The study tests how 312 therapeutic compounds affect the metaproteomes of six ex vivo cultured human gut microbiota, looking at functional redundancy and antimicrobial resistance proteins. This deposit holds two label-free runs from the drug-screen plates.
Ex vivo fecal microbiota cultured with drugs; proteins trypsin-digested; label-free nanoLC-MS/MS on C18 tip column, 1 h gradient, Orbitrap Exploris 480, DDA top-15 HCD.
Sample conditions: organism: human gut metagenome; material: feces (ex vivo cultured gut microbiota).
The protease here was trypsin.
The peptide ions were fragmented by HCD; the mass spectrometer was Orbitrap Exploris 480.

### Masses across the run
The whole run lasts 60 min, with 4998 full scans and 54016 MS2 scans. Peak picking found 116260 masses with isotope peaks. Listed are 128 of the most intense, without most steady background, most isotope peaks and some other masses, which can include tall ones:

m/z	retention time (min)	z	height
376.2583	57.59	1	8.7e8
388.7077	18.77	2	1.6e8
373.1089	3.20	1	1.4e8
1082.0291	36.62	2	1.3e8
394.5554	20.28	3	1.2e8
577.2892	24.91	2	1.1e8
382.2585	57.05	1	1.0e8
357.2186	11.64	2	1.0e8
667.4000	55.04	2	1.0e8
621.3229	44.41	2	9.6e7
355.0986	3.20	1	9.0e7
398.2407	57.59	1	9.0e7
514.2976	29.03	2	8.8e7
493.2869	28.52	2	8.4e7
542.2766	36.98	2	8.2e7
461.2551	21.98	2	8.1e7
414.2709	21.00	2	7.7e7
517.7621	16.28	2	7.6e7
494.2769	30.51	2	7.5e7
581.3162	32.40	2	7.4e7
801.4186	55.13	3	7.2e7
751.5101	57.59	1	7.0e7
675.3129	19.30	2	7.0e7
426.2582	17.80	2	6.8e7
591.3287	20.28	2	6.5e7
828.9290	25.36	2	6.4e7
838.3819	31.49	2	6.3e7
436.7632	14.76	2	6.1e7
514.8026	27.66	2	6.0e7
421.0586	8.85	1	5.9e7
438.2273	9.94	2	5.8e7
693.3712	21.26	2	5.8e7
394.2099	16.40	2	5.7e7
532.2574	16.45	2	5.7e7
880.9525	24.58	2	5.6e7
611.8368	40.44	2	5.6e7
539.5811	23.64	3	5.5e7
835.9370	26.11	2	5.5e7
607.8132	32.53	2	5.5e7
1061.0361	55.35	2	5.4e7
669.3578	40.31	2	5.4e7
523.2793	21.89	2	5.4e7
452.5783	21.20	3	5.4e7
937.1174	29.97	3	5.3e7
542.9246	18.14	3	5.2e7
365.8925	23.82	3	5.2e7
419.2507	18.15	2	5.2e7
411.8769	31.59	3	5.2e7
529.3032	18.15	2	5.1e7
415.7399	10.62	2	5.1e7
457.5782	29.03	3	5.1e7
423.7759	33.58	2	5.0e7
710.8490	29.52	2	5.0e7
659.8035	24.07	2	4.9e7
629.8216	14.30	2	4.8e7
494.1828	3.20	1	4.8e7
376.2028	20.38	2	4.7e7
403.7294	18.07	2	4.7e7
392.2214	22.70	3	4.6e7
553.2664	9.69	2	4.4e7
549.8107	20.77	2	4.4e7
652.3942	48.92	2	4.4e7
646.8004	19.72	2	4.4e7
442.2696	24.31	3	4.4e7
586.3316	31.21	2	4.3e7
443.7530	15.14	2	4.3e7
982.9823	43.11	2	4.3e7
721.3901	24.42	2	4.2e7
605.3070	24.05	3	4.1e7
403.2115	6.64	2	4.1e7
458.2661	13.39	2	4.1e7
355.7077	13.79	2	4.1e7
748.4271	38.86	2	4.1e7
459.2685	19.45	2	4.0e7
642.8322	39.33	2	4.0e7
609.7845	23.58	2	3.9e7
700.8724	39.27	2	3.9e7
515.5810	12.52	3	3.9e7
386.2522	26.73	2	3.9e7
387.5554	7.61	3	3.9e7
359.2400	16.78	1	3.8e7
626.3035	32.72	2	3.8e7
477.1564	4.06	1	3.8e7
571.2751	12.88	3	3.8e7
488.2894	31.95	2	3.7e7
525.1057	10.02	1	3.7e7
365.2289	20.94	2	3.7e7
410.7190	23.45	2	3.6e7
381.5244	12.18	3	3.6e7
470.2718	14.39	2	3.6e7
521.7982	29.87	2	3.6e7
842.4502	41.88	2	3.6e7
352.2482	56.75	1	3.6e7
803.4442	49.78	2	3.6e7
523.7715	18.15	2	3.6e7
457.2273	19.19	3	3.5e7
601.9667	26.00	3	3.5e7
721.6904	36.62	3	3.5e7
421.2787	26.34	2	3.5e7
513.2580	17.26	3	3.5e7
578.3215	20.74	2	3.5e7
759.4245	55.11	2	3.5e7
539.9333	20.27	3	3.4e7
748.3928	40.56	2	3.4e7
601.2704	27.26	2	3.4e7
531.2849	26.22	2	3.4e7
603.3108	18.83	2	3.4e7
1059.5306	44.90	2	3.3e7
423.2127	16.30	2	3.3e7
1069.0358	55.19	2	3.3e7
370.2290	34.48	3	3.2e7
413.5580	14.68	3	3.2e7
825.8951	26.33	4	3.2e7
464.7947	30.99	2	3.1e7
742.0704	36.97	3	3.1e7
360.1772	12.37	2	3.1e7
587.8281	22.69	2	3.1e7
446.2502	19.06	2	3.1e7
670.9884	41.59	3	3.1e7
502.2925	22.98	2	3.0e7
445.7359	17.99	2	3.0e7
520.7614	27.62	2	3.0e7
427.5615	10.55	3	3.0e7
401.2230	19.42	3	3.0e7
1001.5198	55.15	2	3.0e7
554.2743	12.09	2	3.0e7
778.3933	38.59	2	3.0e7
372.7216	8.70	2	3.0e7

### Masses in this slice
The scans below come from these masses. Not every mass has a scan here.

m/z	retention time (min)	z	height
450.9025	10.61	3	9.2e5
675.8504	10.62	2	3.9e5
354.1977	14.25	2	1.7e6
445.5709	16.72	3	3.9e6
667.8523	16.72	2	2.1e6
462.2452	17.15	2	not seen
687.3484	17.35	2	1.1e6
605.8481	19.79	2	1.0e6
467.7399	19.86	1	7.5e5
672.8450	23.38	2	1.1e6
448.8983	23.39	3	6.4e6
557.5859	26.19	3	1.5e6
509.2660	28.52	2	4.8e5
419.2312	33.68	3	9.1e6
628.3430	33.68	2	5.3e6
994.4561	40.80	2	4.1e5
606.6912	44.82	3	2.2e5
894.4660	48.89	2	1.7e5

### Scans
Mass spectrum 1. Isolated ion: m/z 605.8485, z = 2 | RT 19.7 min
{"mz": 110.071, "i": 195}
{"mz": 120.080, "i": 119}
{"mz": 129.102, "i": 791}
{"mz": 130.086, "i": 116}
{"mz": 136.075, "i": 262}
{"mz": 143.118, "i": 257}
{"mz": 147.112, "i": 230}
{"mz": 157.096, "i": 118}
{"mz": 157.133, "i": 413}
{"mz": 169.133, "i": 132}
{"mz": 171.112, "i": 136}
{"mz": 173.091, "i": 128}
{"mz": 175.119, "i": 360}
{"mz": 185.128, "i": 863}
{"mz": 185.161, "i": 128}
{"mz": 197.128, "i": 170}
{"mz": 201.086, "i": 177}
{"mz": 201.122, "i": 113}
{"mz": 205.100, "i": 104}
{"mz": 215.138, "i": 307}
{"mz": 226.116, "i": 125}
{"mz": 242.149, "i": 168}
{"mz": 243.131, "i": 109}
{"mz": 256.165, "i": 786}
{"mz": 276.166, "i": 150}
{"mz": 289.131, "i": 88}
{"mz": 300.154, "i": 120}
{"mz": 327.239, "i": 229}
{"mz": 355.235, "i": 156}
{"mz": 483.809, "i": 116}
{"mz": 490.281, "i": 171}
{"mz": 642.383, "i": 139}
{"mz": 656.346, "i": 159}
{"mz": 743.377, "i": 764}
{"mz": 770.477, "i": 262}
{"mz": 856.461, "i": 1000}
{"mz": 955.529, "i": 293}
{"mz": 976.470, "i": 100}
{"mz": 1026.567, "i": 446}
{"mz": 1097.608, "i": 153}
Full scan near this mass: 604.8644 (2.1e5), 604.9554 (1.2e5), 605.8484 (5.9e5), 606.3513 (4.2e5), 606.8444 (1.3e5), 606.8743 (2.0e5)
Sequences that fit: {"IAAVISNRPQAA": "high, 99%"}
Peak assignments:
  656.346 y(6)
  743.377 y(7) +S
  856.461 y(8) +I
  955.529 y(9) +V
  1026.567 y(10) +A
  1097.608 y(11) +A
  185.128 b(2) +IA
  256.165 b(3) +A
  355.235 b(4) +V
  157.133 a(2)
  327.239 a(4)
  143.118 internal-AV-CO
  171.112 internal-AV
  201.122 internal-IS
  226.116 internal-PQ
  242.149 internal-AAV

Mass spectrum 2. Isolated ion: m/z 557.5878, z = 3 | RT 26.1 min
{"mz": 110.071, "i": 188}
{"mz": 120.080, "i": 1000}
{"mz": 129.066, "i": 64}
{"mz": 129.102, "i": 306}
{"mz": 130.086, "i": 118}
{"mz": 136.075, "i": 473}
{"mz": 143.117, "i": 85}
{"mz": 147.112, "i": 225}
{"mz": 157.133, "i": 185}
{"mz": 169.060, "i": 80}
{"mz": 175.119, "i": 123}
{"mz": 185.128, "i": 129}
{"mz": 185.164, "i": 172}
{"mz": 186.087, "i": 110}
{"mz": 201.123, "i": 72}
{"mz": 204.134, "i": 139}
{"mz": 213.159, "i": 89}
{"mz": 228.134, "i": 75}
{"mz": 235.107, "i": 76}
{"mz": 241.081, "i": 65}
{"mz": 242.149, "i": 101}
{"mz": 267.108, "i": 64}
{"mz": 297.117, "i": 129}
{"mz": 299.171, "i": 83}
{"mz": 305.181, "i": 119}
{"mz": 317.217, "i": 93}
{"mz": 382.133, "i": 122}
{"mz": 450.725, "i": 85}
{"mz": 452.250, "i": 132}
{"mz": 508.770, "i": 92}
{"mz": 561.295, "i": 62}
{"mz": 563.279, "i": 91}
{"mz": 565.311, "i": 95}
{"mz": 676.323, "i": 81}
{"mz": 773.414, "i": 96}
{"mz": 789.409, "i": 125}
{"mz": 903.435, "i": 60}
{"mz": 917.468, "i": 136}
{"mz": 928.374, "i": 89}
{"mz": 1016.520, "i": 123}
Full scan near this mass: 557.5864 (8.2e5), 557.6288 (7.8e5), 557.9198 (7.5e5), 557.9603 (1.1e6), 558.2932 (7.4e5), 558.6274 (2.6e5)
Sequences that fit: {"FDEHVGQDYQFTGK": "fairly high, 90%"}
Peak assignments:
  147.112 y(1) +K
  204.134 y(2) +G
  305.181 y(3) +T
  452.250 y(4) +F
  928.374 b(8)
  129.102 y(1)-H2O
  130.086 y(1)-NH3
  563.279 y(5)-NH3
  235.107 a(2)
  186.087 internal-GQ
  267.108 internal-EH
  382.133 internal-DEH
  110.071 immonium H
  120.080 immonium F
  136.075 immonium Y

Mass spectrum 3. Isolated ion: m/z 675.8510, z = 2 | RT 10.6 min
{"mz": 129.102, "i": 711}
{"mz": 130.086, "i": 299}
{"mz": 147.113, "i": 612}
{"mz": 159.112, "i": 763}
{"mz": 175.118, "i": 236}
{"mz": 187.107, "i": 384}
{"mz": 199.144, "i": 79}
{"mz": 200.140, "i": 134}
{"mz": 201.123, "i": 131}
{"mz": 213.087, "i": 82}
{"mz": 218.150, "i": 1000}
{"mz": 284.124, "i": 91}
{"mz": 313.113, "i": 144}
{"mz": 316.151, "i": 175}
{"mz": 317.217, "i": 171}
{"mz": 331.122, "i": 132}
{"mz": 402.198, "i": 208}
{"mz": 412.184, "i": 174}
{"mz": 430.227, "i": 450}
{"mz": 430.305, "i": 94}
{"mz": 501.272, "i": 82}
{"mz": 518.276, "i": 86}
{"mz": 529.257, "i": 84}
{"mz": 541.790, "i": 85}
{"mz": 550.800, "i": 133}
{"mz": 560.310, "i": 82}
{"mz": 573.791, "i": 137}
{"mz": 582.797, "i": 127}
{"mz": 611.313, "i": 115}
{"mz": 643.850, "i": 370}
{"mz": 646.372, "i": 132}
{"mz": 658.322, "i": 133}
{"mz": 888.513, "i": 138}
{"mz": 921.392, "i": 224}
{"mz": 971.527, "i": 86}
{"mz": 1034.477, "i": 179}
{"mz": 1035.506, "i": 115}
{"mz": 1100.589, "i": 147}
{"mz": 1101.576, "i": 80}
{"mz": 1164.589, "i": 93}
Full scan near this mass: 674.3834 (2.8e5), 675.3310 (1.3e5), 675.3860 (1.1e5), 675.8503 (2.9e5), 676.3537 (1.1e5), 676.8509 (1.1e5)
Sequences that fit: {"SVEM(ox)NKSEIVAK": "high, 99%"}
Peak assignments:
  147.113 y(1) +K
  218.150 y(2) +A
  317.217 y(3) +V
  430.305 y(4) +I
  646.372 y(6) +SE
  888.513 y(8) +NK
  518.276 y(9)²⁺ +M(ox)
  1164.589 y(10) +E
  582.797 y(10)²⁺
  187.107 b(2) +SV
  316.151 b(3) +E
  921.392 b(8)
  1034.477 b(9) +I
  129.102 y(1)-H2O
  130.086 y(1)-NH3
  200.140 y(2)-H2O
  201.123 y(2)-NH3
  1100.589 y(10)-CH4SO
  550.800 y(10)-CH4SO²⁺
  573.791 y(10)-H2O²⁺
  159.112 a(2)
  643.850 p-CH4SO²⁺

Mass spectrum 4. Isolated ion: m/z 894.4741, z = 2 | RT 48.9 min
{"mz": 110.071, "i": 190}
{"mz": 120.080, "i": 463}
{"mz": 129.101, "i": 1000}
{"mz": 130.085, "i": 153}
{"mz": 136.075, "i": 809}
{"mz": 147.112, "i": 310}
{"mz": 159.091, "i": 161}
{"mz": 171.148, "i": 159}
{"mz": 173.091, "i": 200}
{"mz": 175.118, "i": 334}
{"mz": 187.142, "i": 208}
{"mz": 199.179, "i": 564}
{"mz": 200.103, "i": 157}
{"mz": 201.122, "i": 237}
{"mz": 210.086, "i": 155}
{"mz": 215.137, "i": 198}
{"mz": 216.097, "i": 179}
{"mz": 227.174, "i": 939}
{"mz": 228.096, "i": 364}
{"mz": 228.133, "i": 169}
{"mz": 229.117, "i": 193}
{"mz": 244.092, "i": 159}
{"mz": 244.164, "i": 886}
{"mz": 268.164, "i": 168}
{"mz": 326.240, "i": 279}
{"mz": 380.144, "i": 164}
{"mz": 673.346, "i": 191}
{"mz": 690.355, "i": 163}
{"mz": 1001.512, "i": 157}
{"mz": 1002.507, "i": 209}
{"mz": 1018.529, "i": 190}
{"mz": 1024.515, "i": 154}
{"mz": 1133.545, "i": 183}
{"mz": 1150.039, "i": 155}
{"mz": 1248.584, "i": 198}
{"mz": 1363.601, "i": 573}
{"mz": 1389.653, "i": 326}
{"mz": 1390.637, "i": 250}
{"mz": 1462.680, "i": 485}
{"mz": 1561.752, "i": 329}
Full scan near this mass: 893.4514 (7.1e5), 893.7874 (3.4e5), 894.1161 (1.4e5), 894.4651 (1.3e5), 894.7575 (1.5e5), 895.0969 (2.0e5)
Sequences that fit: {"ILVVDDDTNIC(cam)ELLR": "fairly high, 90%"}
Peak assignments:
  175.118 y(1) +R
  690.355 y(5)
  1018.529 y(8) +TNI
  1133.545 y(9) +D
  1248.584 y(10) +D
  1363.601 y(11) +D
  1462.680 y(12) +V
  1561.752 y(13) +V
  227.174 b(2) +IL
  326.240 b(3) +V
  1001.512 y(8)-NH3
  199.179 a(2)

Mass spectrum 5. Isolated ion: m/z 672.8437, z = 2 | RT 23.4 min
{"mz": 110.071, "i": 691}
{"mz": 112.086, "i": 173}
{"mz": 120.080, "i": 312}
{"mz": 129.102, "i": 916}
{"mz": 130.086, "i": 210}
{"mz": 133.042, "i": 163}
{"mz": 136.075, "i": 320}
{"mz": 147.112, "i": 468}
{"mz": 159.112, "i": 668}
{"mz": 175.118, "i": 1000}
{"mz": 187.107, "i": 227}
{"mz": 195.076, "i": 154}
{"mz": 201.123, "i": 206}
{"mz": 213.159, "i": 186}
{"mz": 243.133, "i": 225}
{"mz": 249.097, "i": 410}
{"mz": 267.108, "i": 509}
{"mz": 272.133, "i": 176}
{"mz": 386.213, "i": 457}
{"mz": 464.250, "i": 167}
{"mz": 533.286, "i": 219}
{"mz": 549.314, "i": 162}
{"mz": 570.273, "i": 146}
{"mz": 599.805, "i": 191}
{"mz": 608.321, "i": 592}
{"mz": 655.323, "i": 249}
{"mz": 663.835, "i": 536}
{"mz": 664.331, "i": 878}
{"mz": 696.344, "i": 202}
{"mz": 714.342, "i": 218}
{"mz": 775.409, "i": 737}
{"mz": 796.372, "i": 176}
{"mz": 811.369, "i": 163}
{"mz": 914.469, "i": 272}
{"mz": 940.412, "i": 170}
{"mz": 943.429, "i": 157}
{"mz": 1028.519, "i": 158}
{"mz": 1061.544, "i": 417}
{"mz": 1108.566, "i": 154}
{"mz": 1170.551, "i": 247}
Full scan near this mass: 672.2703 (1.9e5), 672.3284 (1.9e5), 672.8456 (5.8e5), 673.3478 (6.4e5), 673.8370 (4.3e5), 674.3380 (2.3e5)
Sequences that fit: {"EHFRPEFINR": "high, 99%"}
Peak assignments:
  175.118 y(1) +R
  549.314 y(4) +FIN
  775.409 y(6) +PE
  608.321 y(9)²⁺ +HFR
  267.108 b(2) +EH
  570.273 b(4) +FR
  796.372 b(6) +PE
  943.429 b(7) +F
  1170.551 b(9) +IN
  272.133 y(2)-NH3
  914.469 y(7)-NH3
  1061.544 y(8)-NH3
  599.805 y(9)-NH3²⁺
  249.097 b(2)-H2O
  663.835 p-H2O²⁺
  664.331 p-NH3²⁺
  110.071 immonium H
  112.086 immonium R-NH3
  120.080 immonium F

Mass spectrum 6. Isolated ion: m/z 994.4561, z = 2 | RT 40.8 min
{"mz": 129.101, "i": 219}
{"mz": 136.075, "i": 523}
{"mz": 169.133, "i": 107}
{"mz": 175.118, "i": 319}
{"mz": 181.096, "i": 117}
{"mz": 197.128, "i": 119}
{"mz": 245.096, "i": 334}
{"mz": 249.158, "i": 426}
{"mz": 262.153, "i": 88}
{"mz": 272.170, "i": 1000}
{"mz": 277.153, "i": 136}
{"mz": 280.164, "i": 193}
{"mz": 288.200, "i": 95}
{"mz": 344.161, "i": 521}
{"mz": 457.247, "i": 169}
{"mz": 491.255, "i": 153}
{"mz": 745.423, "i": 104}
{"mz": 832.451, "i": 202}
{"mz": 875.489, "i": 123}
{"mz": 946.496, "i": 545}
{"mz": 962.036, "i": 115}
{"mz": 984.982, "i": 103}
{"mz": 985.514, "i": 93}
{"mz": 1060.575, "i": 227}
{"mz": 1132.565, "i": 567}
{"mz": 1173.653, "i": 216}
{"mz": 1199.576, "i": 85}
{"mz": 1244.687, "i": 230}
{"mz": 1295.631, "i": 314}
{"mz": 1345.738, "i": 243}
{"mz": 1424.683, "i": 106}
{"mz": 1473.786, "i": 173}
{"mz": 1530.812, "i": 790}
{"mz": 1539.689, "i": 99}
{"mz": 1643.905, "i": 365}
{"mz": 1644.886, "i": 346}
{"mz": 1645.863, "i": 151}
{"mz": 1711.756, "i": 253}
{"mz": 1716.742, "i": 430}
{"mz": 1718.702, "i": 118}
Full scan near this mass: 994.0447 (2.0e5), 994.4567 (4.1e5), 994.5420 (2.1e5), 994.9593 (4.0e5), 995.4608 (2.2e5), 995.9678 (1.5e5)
Sequences that fit: {"YLGDDEYWNSTQEVLR": "high, 99%"}
Peak assignments:
  175.118 y(1) +R
  288.200 y(2) +L
  745.423 y(6)
  832.451 y(7) +S
  946.496 y(8) +N
  1132.565 y(9) +W
  1295.631 y(10) +Y
  1424.683 y(11) +E
  1539.689 y(12) +D
  1711.756 y(14) +GD
  277.153 b(2) +YL
  249.158 a(2)
  136.075 immonium Y

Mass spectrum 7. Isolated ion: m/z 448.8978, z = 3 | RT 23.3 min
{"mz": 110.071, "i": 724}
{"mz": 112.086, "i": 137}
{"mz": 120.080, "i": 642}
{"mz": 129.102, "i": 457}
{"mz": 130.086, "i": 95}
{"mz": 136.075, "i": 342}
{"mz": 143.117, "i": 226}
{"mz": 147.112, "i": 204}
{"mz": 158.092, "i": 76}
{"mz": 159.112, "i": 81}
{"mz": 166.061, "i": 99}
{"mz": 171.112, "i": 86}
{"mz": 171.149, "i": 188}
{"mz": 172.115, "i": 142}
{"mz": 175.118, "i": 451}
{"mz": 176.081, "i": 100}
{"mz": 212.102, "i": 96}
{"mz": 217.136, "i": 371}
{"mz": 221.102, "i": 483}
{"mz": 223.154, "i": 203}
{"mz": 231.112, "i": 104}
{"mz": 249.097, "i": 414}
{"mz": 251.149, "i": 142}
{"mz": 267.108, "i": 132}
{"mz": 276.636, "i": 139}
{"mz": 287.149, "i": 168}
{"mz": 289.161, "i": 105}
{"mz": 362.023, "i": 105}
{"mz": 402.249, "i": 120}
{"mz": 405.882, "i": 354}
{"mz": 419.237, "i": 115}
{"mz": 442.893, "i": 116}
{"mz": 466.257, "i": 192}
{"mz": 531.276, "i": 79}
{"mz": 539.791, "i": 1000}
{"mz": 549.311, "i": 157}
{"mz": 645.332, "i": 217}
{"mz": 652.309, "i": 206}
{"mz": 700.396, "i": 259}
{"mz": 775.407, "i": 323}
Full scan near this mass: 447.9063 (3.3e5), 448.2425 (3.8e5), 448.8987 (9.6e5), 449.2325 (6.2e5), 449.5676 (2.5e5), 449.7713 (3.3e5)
Same neutral mass as scan 5, at another charge and at about the same time. Recurring here: scan 5's b(2), y(1), y(4) and y(6).
Sequences that fit: {"EHFRPEFINR": "high, 99%"}
Peak assignments:
  175.118 y(1) +R
  289.161 y(2) +N
  402.249 y(3) +I
  549.311 y(4) +F
  775.407 y(6) +PE
  466.257 y(7)²⁺ +R
  539.791 y(8)²⁺ +F
  405.882 y(9)³⁺ +H
  267.108 b(2) +EH
  158.092 y(1)-NH3
  531.276 y(8)-NH3²⁺
  249.097 b(2)-H2O
  276.636 b(4)-H2O²⁺
  442.893 p-H2O³⁺
  110.071 immonium H
  112.086 immonium R-NH3
  120.080 immonium F

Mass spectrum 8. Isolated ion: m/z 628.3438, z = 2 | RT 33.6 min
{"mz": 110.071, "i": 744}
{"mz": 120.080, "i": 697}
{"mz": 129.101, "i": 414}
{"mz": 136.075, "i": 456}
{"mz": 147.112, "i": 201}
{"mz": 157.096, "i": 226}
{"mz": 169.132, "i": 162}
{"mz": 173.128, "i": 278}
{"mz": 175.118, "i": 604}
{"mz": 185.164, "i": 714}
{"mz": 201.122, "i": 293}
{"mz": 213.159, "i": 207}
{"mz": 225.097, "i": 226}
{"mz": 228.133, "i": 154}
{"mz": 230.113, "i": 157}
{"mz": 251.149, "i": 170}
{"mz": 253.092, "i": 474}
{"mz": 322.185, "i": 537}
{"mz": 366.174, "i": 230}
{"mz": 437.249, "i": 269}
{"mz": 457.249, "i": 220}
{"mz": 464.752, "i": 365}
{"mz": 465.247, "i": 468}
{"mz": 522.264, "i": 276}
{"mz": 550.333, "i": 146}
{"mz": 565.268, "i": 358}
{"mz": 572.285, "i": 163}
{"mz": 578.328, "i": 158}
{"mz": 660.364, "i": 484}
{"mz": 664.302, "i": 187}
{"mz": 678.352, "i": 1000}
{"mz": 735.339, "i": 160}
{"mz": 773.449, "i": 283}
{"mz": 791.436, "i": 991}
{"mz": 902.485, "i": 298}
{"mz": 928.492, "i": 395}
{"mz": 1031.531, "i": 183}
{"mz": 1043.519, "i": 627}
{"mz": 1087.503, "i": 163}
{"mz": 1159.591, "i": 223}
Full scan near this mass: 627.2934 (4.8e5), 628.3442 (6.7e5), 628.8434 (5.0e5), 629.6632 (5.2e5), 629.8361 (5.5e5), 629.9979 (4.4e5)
Sequences that fit: {"LVDHLINEFR": "high, 99%"}
Peak assignments:
  175.118 y(1) +R
  322.185 y(2) +F
  565.268 y(4) +NE
  678.352 y(5) +I
  791.436 y(6) +L
  928.492 y(7) +H
  464.752 y(7)²⁺
  1043.519 y(8) +D
  522.264 y(8)²⁺
  213.159 b(2) +LV
  465.247 b(4) +DH
  578.328 b(5) +L
  185.164 a(2)
  437.249 a(4)
  550.333 a(5)
  225.097 internal-DH-CO
  228.133 internal-IN
  251.149 internal-HL
  253.092 internal-DH
  366.174 internal-DHL
  110.071 immonium H
  120.080 immonium F

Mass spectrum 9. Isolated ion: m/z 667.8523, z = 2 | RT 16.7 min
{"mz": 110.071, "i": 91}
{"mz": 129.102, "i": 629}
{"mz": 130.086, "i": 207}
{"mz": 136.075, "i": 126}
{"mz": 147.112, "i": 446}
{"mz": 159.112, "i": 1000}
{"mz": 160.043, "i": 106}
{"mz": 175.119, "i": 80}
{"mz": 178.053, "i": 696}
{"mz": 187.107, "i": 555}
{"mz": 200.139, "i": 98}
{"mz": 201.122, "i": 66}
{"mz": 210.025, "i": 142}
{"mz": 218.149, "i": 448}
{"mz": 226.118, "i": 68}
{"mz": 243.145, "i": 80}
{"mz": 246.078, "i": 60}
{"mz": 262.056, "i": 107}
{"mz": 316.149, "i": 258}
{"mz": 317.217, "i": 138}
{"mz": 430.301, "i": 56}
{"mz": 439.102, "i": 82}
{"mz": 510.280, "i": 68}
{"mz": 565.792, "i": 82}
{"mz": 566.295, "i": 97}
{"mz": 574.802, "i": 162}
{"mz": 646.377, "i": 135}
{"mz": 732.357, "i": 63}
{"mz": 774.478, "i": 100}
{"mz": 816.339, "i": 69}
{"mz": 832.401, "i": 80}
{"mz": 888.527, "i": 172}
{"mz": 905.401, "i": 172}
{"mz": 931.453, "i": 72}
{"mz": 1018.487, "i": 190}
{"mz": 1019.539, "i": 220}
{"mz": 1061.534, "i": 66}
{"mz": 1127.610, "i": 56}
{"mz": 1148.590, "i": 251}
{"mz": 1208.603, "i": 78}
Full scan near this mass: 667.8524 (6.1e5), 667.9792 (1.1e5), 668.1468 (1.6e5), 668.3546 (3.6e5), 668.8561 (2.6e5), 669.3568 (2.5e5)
Against scan 3, the neutral mass is about 16.00 Da lighter. Recurring here: scan 3's b(2), b(3), y(1), y(2), y(3), y(4) and y(6). Moved by the same mass, divided by the ion's charge: that scan's b(8) to 905.401, b(9) to 1018.487, y(9)²⁺ to 510.280, y(10) to 1148.590, y(10)²⁺ to 574.802.
Sequences that fit: {"SVEMNKSEIVAK": "high, 99%"}
Peak assignments:
  147.112 y(1) +K
  218.149 y(2) +A
  317.217 y(3) +V
  430.301 y(4) +I
  646.377 y(6) +SE
  774.478 y(7) +K
  510.280 y(9)²⁺ +MN
  1148.590 y(10) +E
  574.802 y(10)²⁺
  187.107 b(2) +SV
  316.149 b(3) +E
  905.401 b(8)
  1018.487 b(9) +I
  129.102 y(1)-H2O
  130.086 y(1)-NH3
  200.139 y(2)-H2O
  201.122 y(2)-NH3
  565.792 y(10)-H2O²⁺
  159.112 a(2)
  243.145 internal-NK
  566.295 y(10)-H2O²⁺ iso1

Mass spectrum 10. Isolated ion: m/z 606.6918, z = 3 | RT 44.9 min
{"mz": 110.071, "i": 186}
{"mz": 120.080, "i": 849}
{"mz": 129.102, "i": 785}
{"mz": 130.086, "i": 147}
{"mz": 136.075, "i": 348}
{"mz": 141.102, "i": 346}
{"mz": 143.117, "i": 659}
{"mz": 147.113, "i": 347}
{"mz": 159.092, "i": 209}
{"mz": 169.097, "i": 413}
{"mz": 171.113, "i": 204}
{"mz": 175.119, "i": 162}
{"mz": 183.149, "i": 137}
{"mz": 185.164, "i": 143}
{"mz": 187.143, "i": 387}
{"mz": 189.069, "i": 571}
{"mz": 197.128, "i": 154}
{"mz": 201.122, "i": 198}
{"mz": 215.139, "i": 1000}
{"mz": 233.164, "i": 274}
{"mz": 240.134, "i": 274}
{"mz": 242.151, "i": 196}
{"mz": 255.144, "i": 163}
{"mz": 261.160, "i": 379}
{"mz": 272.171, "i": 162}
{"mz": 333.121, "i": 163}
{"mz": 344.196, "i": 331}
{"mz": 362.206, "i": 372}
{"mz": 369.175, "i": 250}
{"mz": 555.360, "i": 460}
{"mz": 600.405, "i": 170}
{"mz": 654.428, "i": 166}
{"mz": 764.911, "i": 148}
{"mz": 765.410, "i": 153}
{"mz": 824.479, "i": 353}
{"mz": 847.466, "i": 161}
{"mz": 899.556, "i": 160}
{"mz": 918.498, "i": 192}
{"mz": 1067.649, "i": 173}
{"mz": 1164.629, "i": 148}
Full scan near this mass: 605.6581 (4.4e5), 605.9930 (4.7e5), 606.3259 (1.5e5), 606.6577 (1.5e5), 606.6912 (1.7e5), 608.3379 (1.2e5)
Sequences that fit: {"GINEIRPLAAEVGILPR": "fairly high, 90%"}
Peak assignments:
  175.119 y(1) +R
  272.171 y(2) +P
  555.360 y(5) +GIL
  654.428 y(6) +V
  824.479 y(15)²⁺
  171.113 b(2) +GI
  1164.629 b(11)
  255.144 y(2)-NH3
  143.117 a(2)
Probable co-eluting peptide: M(ox)GGALSNTPAADLGAIVIK [z=3] - y(1) 147.113, b(4) 333.121, y(6) 600.405, y(9) 899.556, y(11) 1067.649

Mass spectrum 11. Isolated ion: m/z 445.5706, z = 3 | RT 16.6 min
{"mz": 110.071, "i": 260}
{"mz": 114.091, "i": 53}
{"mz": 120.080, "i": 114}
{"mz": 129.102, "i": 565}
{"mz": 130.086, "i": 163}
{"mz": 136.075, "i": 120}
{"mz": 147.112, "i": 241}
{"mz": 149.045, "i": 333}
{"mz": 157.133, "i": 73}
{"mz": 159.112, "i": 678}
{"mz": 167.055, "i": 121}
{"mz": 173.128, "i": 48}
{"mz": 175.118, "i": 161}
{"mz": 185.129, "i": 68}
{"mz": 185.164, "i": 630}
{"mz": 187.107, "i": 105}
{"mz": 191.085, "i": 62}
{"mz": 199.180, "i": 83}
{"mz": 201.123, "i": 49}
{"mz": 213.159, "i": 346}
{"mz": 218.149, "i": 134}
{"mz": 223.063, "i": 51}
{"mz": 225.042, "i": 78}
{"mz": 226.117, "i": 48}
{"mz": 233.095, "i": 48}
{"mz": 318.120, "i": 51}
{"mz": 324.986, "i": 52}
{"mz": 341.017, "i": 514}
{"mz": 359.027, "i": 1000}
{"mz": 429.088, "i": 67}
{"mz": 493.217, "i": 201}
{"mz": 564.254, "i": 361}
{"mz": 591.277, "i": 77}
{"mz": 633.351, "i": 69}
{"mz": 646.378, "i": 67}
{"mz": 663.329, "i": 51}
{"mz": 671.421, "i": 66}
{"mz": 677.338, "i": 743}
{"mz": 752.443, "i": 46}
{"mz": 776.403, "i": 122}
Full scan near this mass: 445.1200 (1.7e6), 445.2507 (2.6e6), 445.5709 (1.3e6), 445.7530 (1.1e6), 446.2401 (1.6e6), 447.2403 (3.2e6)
Same neutral mass as scan 9, in a different charge state and at about the same time. Recurring here: that scan's b(2), y(1), y(2) and y(6).
Sequences that fit: {"SVEMNKSEIVAK": "fairly high, 90%"}
Peak assignments:
  147.112 y(1) +K
  218.149 y(2) +A
  159.112 y(3)²⁺ +V
  646.378 y(6) +SEI
  187.107 b(2) +SV
  129.102 y(1)-H2O
  130.086 y(1)-NH3
  201.123 y(2)-NH3
Probable co-eluting peptide: IVIASAC(cam)R [z=2] - y(1) 175.118, b(2) 213.159, y(4) 493.217, y(5) 564.254, y(6) 677.338, y(7) 776.403

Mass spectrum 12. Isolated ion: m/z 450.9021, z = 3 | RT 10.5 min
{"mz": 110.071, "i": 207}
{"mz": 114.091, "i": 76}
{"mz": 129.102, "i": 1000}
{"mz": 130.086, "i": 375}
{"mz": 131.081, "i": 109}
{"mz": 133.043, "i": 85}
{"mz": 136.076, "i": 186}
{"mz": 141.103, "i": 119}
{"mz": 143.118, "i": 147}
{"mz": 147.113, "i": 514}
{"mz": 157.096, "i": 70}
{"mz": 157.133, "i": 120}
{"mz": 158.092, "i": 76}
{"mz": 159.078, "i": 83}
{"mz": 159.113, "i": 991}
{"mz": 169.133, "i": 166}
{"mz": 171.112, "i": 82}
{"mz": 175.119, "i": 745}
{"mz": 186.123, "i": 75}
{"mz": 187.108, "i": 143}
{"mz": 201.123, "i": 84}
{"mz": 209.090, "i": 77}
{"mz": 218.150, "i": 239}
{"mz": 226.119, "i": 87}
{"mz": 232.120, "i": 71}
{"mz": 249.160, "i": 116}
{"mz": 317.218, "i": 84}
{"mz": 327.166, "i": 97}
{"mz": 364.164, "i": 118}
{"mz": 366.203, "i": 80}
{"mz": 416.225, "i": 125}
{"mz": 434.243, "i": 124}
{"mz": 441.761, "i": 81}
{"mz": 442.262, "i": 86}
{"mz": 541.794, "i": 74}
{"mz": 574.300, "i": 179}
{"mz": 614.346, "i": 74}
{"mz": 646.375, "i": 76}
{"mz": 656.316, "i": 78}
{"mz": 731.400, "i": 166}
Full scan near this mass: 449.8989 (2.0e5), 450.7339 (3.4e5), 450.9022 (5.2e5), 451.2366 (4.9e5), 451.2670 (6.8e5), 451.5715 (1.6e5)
The same neutral mass as scan 3, in a different charge state and at about the same time. The peaks in common include scan 3's b(2), y(1), y(2), y(3) and y(6).
Sequences that fit: {"SVEM(ox)NKSEIVAK": "fairly high, 90%"}
Peak assignments:
  147.113 y(1) +K
  218.150 y(2) +A
  317.218 y(3) +V
  159.113 y(3)²⁺
  646.375 y(6) +SEI
  187.108 b(2) +SV
  129.102 y(1)-H2O
  130.086 y(1)-NH3
  201.123 y(2)-NH3

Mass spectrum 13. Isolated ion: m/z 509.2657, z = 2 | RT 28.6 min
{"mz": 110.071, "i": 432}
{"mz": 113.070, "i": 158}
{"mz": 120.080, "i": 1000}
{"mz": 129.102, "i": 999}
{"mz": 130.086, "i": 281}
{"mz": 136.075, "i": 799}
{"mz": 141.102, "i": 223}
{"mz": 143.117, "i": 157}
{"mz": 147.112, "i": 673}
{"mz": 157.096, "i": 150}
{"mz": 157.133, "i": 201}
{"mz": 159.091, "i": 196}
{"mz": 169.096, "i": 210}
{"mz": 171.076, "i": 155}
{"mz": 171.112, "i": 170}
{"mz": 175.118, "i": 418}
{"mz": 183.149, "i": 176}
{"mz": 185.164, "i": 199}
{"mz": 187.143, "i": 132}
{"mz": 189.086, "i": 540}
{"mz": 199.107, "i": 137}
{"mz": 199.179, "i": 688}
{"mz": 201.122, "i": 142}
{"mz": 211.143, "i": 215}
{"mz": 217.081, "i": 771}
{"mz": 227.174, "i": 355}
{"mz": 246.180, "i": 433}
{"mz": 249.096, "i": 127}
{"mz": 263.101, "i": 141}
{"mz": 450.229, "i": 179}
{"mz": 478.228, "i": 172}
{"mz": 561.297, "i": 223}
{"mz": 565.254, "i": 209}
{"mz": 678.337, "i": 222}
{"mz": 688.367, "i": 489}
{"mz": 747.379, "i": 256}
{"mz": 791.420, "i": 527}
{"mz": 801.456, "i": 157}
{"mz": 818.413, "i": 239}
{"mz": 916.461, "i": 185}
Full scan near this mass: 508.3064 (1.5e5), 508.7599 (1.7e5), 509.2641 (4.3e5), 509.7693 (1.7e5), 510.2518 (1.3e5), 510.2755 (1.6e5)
Sequences that fit: {"SELPLMAEK": "high, 99%"}
Peak assignments:
  147.112 y(1) +K
  478.228 y(4) +MAE
  688.367 y(6) +PL
  801.456 y(7) +L
  217.081 b(2) +SE
  129.102 y(1)-H2O
  130.086 y(1)-NH3
  189.086 a(2)

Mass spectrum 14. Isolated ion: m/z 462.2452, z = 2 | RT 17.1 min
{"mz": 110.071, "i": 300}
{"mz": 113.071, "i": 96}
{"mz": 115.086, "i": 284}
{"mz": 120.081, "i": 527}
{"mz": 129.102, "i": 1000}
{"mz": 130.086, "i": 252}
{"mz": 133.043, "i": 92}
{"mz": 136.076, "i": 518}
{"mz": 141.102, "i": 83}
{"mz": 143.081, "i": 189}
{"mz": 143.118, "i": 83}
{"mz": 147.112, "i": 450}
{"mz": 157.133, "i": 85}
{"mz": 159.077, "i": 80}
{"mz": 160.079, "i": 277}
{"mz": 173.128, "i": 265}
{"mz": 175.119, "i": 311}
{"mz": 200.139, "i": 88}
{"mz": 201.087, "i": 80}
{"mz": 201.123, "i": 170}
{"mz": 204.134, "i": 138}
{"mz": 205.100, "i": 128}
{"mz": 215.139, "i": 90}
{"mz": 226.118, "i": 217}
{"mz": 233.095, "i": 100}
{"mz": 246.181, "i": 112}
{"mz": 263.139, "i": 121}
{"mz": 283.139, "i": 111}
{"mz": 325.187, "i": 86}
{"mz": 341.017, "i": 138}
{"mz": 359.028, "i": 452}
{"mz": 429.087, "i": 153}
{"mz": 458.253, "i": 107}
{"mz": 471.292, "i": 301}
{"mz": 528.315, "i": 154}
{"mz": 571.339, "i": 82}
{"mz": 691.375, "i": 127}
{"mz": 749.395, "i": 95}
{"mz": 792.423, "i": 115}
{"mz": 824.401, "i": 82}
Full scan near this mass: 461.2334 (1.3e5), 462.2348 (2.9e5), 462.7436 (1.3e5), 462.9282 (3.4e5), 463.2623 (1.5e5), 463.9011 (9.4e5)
Sequences that fit: {"AAAETYLGK": "very low, 35%"}
Peak assignments:
  147.112 y(1) +K
  204.134 y(2) +G
  143.081 b(2) +AA
  129.102 y(1)-H2O
  130.086 y(1)-NH3
  115.086 a(2)
  136.076 immonium Y

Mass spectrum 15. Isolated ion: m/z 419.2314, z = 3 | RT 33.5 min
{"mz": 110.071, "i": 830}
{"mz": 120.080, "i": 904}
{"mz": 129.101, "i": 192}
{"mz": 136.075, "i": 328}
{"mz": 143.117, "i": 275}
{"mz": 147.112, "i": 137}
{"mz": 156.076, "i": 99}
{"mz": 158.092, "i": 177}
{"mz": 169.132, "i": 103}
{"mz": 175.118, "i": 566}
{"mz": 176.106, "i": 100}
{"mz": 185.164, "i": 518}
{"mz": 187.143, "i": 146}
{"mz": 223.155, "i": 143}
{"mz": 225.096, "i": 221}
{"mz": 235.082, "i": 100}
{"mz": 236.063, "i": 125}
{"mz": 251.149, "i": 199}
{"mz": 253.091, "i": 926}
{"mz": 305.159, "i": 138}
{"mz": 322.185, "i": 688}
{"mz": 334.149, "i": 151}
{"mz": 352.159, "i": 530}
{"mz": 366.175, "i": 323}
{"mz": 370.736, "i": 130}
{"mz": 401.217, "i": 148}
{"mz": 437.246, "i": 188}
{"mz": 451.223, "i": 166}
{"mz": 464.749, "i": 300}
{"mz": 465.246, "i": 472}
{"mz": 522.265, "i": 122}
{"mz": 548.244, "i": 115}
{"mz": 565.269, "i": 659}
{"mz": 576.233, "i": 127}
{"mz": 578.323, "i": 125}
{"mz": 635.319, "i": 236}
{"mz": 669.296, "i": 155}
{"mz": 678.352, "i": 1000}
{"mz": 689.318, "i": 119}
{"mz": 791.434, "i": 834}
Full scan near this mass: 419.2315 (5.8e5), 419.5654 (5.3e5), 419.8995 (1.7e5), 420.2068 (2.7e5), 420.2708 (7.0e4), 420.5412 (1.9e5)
Same neutral mass as scan 8, at another charge and at about the same time. The peaks in common include scan 8's b(5), y(1), y(2), y(4), y(5), y(6), y(7)²⁺ and y(8)²⁺.
Sequences that fit: {"LVDHLINEFR": "high, 99%"}
Peak assignments:
  175.118 y(1) +R
  322.185 y(2) +F
  451.223 y(3) +E
  565.269 y(4) +N
  678.352 y(5) +I
  791.434 y(6) +L
  464.749 y(7)²⁺ +H
  522.265 y(8)²⁺ +D
  465.246 b(4)
  578.323 b(5) +L
  158.092 y(1)-NH3
  305.159 y(2)-NH3
  548.244 y(4)-NH3
  185.164 a(2)
  437.246 a(4)
  223.155 internal-HL-CO
  225.096 internal-DH-CO
  251.149 internal-HL
  253.091 internal-DH
  352.159 internal-VDH
  366.175 internal-DHL
  110.071 immonium H
  120.080 immonium F

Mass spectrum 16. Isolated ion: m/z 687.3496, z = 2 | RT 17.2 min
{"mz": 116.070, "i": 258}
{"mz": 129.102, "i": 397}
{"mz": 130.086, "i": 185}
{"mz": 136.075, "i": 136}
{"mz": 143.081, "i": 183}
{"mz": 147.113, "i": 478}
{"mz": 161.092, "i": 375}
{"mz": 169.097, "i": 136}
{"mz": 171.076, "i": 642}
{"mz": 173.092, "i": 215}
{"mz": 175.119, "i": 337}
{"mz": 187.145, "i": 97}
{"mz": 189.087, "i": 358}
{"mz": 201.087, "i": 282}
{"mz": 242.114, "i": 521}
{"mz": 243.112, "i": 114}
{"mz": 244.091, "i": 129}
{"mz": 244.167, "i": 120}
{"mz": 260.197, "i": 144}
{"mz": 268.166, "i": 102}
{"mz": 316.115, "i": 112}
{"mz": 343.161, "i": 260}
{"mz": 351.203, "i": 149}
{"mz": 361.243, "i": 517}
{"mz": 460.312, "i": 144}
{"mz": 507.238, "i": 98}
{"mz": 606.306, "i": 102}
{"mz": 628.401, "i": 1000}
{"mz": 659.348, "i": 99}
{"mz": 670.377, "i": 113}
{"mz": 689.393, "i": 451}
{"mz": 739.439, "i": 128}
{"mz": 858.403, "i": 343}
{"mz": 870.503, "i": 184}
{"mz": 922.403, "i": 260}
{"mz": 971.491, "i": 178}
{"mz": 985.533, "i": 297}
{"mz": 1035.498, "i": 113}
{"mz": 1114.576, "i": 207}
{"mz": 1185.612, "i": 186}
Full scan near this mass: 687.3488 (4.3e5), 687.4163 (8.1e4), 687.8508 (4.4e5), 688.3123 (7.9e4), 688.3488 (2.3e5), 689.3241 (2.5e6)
Sequences that fit: {"STAEDNQPAVTIK": "high, 99%"}
Peak assignments:
  147.113 y(1) +K
  260.197 y(2) +I
  361.243 y(3) +T
  460.312 y(4) +V
  628.401 y(6) +PA
  870.503 y(8) +NQ
  985.533 y(9) +D
  1114.576 y(10) +E
  1185.612 y(11) +A
  189.087 b(2) +ST
  129.102 y(1)-H2O
  130.086 y(1)-NH3
  739.439 y(7)-NH3
  171.076 b(2)-H2O
  242.114 b(3)-H2O
  161.092 a(2)
  169.097 internal-PA
  173.092 internal-TA
  201.087 internal-AE
  268.166 internal-PAV
  316.115 internal-AED

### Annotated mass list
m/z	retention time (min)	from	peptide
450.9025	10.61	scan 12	SVEM(ox)NKSEIVAK
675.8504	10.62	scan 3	SVEM(ox)NKSEIVAK
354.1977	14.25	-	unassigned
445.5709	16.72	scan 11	SVEMNKSEIVAK
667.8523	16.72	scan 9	SVEMNKSEIVAK
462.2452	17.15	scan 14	AAAETYLGK (only a guess)
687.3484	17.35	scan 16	STAEDNQPAVTIK
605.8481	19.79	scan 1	IAAVISNRPQAA
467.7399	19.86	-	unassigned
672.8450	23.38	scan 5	EHFRPEFINR
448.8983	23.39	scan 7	EHFRPEFINR
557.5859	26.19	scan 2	FDEHVGQDYQFTGK
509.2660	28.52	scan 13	SELPLMAEK
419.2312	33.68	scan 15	LVDHLINEFR
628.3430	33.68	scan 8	LVDHLINEFR
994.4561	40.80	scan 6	YLGDDEYWNSTQEVLR
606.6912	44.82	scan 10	GINEIRPLAAEVGILPR
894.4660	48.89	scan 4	ILVVDDDTNIC(cam)ELLR